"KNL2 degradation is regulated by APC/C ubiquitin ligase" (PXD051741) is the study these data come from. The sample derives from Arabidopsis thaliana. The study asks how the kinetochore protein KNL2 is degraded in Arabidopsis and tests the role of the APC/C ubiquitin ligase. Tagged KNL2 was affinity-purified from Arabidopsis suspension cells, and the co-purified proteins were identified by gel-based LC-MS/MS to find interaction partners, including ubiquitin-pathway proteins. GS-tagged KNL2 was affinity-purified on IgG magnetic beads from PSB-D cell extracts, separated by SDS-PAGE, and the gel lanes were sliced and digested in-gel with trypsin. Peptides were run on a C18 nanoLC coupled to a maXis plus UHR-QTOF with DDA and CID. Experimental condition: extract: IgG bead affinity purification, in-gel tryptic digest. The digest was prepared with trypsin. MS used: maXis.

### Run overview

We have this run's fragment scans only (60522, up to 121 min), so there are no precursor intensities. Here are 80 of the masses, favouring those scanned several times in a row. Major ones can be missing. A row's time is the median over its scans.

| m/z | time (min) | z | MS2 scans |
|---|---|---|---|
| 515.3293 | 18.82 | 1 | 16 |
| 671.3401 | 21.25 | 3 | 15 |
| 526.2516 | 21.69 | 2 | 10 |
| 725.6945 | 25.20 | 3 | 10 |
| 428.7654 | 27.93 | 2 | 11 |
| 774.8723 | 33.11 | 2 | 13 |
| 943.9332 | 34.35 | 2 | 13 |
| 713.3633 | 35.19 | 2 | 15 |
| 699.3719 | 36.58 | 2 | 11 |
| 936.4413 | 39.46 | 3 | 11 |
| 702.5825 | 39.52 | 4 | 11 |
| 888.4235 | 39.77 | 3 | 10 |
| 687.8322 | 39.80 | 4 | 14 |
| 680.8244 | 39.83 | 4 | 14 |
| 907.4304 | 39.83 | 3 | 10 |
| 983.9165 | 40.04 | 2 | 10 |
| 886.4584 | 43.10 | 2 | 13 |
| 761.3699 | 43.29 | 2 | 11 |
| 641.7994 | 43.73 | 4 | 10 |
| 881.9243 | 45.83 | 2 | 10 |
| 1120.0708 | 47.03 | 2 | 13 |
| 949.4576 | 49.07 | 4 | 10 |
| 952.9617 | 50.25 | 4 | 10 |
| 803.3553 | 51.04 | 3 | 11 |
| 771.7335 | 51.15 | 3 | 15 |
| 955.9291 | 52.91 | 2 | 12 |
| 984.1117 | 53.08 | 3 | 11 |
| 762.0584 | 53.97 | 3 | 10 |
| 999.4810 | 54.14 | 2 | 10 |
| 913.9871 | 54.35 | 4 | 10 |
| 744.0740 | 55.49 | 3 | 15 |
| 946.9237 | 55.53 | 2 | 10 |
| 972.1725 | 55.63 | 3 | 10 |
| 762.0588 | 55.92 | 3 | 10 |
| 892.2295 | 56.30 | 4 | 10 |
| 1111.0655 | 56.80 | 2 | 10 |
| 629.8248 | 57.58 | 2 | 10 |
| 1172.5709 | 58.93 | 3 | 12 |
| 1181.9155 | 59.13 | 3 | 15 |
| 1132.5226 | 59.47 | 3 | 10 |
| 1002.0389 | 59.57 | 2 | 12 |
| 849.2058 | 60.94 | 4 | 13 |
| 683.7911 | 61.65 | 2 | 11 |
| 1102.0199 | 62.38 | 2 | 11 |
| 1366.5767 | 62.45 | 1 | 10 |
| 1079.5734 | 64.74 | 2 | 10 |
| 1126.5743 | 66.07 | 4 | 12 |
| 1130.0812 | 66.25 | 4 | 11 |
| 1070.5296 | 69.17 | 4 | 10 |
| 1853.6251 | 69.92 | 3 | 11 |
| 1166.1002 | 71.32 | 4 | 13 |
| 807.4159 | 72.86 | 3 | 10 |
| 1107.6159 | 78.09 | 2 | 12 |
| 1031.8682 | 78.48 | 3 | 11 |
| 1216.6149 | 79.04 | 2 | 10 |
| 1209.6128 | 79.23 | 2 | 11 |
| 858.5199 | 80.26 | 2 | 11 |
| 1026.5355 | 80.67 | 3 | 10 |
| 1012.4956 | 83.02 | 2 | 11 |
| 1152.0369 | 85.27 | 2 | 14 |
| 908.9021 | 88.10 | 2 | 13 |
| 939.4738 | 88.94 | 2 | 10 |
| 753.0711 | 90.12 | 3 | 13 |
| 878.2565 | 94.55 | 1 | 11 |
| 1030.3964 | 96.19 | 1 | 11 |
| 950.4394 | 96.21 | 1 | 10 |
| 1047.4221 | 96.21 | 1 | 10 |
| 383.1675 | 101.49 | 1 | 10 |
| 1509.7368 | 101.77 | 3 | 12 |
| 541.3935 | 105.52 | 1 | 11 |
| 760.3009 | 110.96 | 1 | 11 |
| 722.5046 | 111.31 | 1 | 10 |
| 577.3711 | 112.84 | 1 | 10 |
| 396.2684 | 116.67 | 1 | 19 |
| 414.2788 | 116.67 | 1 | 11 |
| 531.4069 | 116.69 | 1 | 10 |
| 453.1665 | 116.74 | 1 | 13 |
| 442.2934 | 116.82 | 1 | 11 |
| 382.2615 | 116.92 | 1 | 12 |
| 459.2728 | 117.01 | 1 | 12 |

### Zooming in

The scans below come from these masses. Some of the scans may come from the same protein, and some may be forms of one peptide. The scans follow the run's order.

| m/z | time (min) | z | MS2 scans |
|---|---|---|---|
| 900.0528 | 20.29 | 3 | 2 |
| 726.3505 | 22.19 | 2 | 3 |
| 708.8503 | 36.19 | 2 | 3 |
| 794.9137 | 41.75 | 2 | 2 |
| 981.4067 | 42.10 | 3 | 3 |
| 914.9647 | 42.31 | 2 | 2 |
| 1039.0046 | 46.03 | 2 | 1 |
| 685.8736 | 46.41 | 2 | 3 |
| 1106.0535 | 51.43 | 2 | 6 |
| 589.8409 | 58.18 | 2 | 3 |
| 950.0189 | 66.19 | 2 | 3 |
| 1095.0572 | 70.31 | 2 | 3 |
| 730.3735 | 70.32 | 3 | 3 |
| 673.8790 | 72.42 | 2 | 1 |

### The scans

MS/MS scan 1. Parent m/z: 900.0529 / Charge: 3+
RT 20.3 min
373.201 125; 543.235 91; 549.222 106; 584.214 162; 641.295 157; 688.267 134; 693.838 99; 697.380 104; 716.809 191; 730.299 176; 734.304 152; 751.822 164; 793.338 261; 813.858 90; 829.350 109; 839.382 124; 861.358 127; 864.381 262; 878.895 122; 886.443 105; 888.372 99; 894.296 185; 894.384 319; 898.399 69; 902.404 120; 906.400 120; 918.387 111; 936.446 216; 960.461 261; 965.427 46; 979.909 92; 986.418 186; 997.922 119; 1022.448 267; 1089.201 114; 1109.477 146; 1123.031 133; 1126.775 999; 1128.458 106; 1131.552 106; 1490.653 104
Leading candidate: VGDDKPM(+15.99)ENTVDNASSGTASSSQNDR
Chance of being right: 0.90
Also possible: none found
Assignments: 894.384 (precursor-NH3+++), 1022.448 (y10), 864.381 (y8), 793.338 (y7), 751.822 (b14++), 1109.477 (y11), 888.372 (b8), 543.235 (b10-H2O++), 965.427 (y9)

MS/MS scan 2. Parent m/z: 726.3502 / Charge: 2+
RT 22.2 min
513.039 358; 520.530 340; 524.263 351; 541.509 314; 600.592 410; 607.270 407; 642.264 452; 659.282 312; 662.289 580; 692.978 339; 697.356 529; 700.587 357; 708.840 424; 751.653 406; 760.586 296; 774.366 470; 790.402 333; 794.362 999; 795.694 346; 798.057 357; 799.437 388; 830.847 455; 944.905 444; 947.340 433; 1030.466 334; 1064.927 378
Leading candidate: GFRADDWRC(+57.02)LR
Chance of being right: 0.55
Also possible: none found
Assignments: 662.289 (b6), 790.402 (y5)

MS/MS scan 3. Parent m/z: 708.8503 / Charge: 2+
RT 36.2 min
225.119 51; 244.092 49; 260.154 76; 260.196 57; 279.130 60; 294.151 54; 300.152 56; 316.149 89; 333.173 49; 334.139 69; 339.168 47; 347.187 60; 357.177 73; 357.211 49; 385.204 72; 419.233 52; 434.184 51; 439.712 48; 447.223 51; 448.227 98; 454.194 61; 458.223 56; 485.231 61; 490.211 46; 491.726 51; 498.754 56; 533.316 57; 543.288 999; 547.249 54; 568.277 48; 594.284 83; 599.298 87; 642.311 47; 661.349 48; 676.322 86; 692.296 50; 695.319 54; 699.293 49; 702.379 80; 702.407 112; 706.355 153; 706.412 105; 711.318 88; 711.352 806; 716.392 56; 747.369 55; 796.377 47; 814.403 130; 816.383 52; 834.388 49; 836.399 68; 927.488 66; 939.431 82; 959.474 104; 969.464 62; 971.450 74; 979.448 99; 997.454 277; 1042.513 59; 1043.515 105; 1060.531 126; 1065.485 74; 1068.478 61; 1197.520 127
Leading candidate: SSSLDLGVDPPSSR
Chance of being right: 0.90
Also possible: none found
Assignments: 543.288 (y5), 814.403 (y8), 316.149 (internal SLD), 357.177 (b4-H2O), 927.488 (y9), 1042.513 (y10), 244.092 (b3-H2O), 642.311 (b7-H2O), 490.211 (b5)

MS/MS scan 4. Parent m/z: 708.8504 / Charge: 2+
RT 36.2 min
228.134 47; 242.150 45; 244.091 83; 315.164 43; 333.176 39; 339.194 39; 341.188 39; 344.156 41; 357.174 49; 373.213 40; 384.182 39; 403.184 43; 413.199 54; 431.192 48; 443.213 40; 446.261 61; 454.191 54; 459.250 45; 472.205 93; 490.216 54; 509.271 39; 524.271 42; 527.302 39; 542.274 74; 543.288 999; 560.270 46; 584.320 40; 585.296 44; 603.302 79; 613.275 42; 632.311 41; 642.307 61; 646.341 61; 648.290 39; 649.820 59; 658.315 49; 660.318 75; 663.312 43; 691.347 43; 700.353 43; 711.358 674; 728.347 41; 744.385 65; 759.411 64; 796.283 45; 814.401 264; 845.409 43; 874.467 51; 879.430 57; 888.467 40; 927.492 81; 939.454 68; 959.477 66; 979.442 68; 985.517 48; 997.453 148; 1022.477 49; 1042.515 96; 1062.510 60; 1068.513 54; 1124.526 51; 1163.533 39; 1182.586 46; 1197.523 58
Same precursor as scan 3 and at about the same time. Recurring here: that scan's b5, y5, y8, y9 and y10.
Leading candidate: SSSLDLGVDPPSSR
Chance of being right: 0.99
Also possible: none found
Assignments: 543.288 (y5), 814.401 (y8), 1042.515 (y10), 472.205 (b5-H2O), 244.091 (b3-H2O), 927.492 (y9), 603.302 (b6), 660.318 (b7), 642.307 (b7-H2O), 1068.513 (b11), 490.216 (b5), 357.174 (b4-H2O), 658.315 (y6), 585.296 (b6-H2O), 403.184 (internal SSLD)

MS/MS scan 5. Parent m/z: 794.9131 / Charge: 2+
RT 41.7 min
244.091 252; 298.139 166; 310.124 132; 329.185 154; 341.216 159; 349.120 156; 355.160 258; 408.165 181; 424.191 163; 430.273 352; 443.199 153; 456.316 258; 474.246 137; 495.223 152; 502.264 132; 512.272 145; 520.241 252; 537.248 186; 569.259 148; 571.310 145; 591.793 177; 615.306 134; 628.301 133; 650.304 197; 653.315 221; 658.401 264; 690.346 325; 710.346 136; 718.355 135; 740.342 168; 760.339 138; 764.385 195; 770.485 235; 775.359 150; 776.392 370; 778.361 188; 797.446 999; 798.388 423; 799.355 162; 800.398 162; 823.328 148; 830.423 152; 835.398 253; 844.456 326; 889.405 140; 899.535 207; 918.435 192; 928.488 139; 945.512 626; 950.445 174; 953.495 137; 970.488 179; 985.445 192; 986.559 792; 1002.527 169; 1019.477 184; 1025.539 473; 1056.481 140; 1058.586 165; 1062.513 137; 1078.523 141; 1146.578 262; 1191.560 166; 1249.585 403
Leading candidate: VEQSSLTGEAMPVLK
Chance of being right: 0.90
Also possible: none found
Assignments: 945.512 (y9), 844.456 (y8), 456.316 (y4), 985.445 (b10-NH3), 1058.586 (y10)

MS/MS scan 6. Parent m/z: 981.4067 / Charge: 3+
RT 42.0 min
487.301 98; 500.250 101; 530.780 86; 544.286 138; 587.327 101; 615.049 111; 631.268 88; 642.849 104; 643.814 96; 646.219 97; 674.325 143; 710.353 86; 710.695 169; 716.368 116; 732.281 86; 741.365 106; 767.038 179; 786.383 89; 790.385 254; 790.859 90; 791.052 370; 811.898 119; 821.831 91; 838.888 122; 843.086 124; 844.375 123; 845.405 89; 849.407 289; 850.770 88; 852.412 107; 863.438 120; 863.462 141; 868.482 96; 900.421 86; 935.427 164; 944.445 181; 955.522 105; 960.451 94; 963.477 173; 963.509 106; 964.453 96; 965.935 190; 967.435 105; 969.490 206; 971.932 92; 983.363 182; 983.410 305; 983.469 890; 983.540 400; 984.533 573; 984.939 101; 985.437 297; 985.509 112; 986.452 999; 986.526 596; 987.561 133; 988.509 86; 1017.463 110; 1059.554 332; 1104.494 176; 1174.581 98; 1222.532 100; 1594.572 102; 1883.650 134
Leading candidate: GEETQEM(+15.99)QEEEEESSDPVFDNAIQR
Chance of being right: 0.90
Also possible: none found
Assignments: 1059.554 (y9), 1883.650 (b16), 863.438 (y7), 716.368 (y6), 1594.572 (b13), 487.301 (y4), 1174.581 (y10)

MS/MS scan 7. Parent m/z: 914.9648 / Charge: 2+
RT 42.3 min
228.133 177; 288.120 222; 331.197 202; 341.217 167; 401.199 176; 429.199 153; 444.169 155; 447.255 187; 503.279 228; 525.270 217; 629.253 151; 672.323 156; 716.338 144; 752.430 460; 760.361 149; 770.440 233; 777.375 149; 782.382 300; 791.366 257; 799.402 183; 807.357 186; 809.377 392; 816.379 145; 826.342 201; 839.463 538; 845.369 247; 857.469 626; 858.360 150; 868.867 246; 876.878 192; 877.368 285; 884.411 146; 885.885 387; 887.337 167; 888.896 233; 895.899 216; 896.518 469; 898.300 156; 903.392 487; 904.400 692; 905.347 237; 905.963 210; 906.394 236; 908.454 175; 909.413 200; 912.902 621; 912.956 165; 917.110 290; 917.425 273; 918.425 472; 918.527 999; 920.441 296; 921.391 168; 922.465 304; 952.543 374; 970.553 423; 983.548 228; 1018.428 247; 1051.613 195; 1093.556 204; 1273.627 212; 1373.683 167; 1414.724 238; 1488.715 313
Leading candidate: LNIDTDSSSPQNIISPK
Chance of being right: 0.90
Also possible: none found
Assignments: 896.518 (y8), 1488.715 (y14), 983.548 (y9), 905.963 (precursor-H2O++), 331.197 (y3), 228.133 (b2), 341.217 (b3), 1373.683 (y13), 672.323 (b6)

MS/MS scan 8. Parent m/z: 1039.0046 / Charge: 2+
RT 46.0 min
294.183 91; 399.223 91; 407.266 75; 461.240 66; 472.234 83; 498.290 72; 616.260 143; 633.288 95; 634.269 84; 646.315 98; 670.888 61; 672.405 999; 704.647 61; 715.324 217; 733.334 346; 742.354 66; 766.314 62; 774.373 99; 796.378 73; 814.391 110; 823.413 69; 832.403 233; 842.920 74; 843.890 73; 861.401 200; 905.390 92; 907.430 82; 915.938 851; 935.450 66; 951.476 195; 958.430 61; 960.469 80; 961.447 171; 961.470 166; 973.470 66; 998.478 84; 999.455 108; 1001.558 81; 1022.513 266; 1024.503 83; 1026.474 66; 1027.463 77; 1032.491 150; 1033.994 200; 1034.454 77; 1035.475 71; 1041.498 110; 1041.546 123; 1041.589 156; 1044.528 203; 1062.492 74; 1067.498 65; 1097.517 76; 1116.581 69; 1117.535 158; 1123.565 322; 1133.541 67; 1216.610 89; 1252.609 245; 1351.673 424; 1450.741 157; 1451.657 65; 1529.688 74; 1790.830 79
Leading candidate: FVPETSDELVVSGAGDAEVR
Chance of being right: 0.90
Also possible: none found
Assignments: 915.938 (y18++), 861.401 (y9), 1117.535 (b10), 774.373 (y8), 646.315 (y6), 905.390 (b8), 1216.610 (b11), 472.234 (y10-NH3++), 907.430 (y18-NH3++), 960.469 (y10)

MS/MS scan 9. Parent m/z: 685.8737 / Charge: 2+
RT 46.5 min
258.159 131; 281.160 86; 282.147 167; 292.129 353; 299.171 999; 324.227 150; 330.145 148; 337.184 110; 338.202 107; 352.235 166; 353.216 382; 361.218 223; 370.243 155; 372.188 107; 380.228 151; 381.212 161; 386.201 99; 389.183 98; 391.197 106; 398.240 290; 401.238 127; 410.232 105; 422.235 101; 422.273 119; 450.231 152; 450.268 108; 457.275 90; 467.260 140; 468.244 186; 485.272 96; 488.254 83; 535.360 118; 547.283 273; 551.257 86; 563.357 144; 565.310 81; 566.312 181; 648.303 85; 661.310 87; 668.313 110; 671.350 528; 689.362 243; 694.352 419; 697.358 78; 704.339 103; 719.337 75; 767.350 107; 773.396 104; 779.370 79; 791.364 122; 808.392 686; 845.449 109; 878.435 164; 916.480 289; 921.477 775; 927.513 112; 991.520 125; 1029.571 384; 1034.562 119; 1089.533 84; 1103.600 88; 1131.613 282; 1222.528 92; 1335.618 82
Leading candidate: (-17.03)-QKPIINFADSVR
Chance of being right: 0.99
Also possible: none found
Assignments: 921.477 (y8), 808.392 (y7), 694.352 (y6), 1131.613 (y10), 547.283 (y5), 361.218 (y3), 566.312 (y10++), 324.227 (internal PII), 563.357 (b5), 791.364 (y7-NH3), 422.273 (a4), 1034.562 (y9), 535.360 (a5), 337.184 (b3), 450.268 (b4)

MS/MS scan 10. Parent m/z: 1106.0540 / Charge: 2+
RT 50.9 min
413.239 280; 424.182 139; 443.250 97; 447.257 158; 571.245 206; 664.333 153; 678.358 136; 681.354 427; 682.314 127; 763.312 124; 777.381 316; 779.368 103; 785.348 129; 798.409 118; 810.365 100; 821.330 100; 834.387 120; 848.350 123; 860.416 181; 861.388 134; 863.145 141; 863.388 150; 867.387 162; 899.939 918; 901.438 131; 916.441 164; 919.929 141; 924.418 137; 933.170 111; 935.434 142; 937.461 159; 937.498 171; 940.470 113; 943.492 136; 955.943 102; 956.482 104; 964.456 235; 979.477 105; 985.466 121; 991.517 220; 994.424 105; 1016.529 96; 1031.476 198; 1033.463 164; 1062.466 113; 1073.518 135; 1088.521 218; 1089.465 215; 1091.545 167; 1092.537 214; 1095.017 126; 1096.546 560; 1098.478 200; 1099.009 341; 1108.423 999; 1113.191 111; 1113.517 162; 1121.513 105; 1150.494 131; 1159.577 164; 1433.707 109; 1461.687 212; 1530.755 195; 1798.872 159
Leading candidate: LAVEPGNPNVVWSASEDGTLR
Chance of being right: 0.90
Also possible: none found
Assignments: 899.939 (y17++), 681.354 (b7), 777.381 (y7), 413.239 (b4), 964.456 (y18++), 991.517 (b10), 1530.755 (y14), 1798.872 (y17), 664.333 (b7-NH3), 935.434 (y9), 1433.707 (y13), 1121.513 (y10), 955.943 (y18-NH3++)

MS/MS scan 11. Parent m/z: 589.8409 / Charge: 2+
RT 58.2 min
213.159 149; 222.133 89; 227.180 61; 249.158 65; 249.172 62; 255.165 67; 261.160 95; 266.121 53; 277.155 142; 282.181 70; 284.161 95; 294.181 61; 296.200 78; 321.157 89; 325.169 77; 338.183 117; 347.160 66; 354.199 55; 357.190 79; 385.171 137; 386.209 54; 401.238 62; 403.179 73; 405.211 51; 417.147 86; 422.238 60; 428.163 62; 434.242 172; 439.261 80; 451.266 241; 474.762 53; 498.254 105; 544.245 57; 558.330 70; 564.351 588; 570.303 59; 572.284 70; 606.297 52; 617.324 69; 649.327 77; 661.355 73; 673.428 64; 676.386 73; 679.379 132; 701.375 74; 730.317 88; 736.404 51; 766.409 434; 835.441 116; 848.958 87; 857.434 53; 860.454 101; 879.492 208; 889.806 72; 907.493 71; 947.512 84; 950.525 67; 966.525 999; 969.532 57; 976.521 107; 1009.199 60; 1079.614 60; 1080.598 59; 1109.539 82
Leading candidate: VLSLSDILYR
Chance of being right: 0.99
Also possible: none found
Assignments: 966.525 (y8), 564.351 (y4), 766.409 (y6), 451.266 (y3), 879.492 (y7), 434.242 (y3-NH3), 213.159 (b2), 277.155 (internal LY), 679.379 (y5), 338.183 (y2), 321.157 (y2-NH3), 403.179 (internal SLSD), 282.181 (b3-H2O), 249.158 (internal LY-CO), 401.238 (internal LSLS), 1079.614 (y9), 474.762 (y8-H2O++)

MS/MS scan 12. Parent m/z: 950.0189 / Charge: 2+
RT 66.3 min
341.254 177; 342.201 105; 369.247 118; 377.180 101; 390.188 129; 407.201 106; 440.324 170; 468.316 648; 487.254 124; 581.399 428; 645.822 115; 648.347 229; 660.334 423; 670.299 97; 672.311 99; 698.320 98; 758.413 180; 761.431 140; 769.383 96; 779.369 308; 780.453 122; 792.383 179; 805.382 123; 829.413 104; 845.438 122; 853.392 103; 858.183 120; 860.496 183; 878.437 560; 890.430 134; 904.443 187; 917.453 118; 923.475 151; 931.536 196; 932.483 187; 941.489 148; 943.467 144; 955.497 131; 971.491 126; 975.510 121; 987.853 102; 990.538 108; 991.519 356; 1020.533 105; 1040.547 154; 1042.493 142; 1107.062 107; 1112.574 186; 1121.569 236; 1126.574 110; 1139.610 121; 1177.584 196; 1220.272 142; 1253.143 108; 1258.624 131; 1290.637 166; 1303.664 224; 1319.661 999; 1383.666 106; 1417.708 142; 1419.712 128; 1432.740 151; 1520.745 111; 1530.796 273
Leading candidate: VIGVLNGDEAAVILQTMR
Chance of being right: 0.90
Also possible: none found
Assignments: 1530.796 (y14), 1121.569 (b12-NH3), 648.347 (y5), 1303.664 (y12), 931.536 (y8), 860.496 (y7), 341.254 (a4), 1417.708 (y13), 761.431 (y6), 369.247 (b4), 407.201 (y3)

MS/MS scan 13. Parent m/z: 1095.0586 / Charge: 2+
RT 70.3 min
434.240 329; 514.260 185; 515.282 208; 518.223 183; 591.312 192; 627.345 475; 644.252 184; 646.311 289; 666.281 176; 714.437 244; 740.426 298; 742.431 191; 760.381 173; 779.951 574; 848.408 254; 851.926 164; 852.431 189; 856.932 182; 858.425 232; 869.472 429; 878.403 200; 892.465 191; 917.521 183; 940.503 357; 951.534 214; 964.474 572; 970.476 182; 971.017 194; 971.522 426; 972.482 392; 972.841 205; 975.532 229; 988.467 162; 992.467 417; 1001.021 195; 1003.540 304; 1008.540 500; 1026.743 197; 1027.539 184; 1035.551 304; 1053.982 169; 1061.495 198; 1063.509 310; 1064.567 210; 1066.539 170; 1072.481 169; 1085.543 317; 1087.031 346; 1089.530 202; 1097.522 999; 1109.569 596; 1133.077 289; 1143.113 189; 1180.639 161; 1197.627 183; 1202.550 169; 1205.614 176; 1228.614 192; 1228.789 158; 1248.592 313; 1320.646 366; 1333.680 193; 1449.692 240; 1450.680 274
Leading candidate: SGLQQLIEASVANEESVWTK
Chance of being right: 0.90
Also possible: none found
Assignments: 1109.569 (b11-NH3), 627.345 (b6), 869.472 (b8), 992.467 (y8), 1320.646 (y12), 940.503 (b9), 434.240 (y3), 1063.509 (y9), 740.426 (b7), 1449.692 (y13), 852.431 (b8-NH3), 514.260 (b5), 1027.539 (b10), 1197.627 (b12), 1180.639 (b12-NH3)

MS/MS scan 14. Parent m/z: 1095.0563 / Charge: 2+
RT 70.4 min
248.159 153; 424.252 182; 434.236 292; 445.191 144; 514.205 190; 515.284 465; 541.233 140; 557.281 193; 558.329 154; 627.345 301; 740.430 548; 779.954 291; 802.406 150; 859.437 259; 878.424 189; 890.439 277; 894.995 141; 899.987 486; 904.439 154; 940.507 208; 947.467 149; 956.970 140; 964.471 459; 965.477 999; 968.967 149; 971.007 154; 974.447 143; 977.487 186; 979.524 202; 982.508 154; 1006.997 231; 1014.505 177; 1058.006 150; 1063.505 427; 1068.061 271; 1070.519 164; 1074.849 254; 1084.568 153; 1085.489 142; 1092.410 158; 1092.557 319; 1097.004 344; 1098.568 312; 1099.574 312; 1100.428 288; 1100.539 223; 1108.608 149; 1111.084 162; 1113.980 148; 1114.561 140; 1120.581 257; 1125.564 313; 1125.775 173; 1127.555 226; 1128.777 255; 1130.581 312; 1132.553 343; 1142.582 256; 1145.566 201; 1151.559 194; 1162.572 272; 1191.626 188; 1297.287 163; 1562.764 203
The same precursor as scan 13 and at about the same time. The peaks in common include scan 13's b6, b7, b9, y3 and y9.
Leading candidate: SGLQQLIEASVANEESVWTK
Chance of being right: 0.90
Also possible: none found
Assignments: 740.430 (b7), 1063.505 (y9), 627.345 (b6), 434.236 (y3), 1162.572 (y10), 940.507 (b9), 1562.764 (y14), 878.424 (y7), 248.159 (y2), 1108.608 (b11-H2O), 445.191 (internal EESV), 974.447 (y8-H2O)

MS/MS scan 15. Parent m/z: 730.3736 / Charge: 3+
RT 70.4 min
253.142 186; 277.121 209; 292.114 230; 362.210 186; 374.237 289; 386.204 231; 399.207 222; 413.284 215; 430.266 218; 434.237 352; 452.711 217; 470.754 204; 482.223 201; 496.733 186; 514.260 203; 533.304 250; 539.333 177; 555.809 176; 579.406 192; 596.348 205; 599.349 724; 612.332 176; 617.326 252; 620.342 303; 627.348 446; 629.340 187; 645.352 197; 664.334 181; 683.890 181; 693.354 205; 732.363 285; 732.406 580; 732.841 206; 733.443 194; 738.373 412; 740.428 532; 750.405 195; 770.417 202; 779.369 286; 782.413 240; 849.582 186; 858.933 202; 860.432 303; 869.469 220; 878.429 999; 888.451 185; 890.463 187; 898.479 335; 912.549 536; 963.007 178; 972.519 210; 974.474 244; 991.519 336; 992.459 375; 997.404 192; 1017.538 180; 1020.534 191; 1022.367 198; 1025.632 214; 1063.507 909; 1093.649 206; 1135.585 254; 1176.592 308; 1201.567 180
The same neutral mass as scan 14, at another charge and at about the same time. Shared peaks include scan 14's b6, b7, y3, y7 and y9.
Leading candidate: SGLQQLIEASVANEESVWTK
Chance of being right: 0.99
Also possible: none found
Assignments: 878.429 (y7), 1063.507 (y9), 599.349 (a6), 740.428 (b7), 627.348 (b6), 992.459 (y8), 434.237 (y3), 860.432 (y7-H2O), 620.342 (y5), 732.363 (y6-NH3), 533.304 (y4), 974.474 (y8-H2O), 386.204 (b4), 869.469 (b8), 514.260 (b5), 496.733 (y8++)

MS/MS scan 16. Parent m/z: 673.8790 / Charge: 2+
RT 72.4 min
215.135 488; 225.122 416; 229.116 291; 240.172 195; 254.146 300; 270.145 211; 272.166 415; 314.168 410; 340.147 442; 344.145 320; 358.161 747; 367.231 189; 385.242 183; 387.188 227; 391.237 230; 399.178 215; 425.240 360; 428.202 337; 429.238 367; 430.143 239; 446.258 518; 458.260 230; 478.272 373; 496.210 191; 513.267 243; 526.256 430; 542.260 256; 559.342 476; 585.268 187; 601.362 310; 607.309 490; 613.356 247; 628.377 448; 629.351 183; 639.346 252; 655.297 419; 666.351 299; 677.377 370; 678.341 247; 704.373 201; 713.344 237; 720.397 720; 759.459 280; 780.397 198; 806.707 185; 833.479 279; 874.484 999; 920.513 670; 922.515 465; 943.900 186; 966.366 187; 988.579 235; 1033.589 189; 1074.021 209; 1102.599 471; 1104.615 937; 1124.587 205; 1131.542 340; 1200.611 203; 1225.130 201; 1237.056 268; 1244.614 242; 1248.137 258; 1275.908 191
Leading candidate: ELALSLISEMLK
Chance of being right: 0.99
Also possible: none found
Assignments: 1104.615 (y10), 720.397 (y6), 920.513 (y8), 607.309 (y5), 225.122 (b2-H2O), 314.168 (b3), 833.479 (y7), 391.237 (y3), 1033.589 (y9), 385.242 (internal LALS)

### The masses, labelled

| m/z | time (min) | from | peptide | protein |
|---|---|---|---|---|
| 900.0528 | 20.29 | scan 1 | VGDDKPM(+15.99)ENTVDNASSGTASSSQNDR | ASG2 |
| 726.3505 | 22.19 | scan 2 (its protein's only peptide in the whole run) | GFRADDWRC(+57.02)LR (uncertain) | Vacuolar protein sorting-associated protein 29 (A0A178U5Y7), if the peptide is right (rests on one peptide) |
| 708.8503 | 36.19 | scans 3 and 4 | SSSLDLGVDPPSSR | CLASP |
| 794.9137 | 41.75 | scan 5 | VEQSSLTGEAMPVLK | ECA2 |
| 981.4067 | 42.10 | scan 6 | GEETQEM(+15.99)QEEEEESSDPVFDNAIQR | SEC31B |
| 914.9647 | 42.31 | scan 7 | LNIDTDSSSPQNIISPK | hypothetical protein (A0A7G2EWY9) |
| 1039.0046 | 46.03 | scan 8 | FVPETSDELVVSGAGDAEVR | ASG2 |
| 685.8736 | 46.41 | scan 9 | (-17.03)-QKPIINFADSVR | SEC31B |
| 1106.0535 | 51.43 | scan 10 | LAVEPGNPNVVWSASEDGTLR | ASG2 |
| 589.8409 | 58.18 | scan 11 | VLSLSDILYR | ASG2 |
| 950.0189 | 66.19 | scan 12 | VIGVLNGDEAAVILQTMR | ELP1 |
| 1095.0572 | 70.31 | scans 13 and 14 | SGLQQLIEASVANEESVWTK | CLASP |
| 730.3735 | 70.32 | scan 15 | SGLQQLIEASVANEESVWTK | CLASP |
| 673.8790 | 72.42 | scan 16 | ELALSLISEMLK | CLASP |

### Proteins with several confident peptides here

- Scans 1, 8, 10 and 11: 4 peptides of Protein ALTERED SEED GERMINATION 2 (ASG2, Q94BQ3). These scans cover residues 101-120, 153-173, 507-516 and 573-598 of its 757 residues.
- Scans 3, 4, 13, 14, 15 and 16: 3 peptides of CLIP-associated protein (CLASP, Q8RWY6). These scans cover residues 611-624, 1228-1247 and 1269-1280 of its 1439 residues.
- Scans 6 and 9: 2 peptides of Protein transport protein SEC31 homolog B (SEC31B, Q8L611). These scans cover residues 205-216 and 546-570 of its 1104 residues.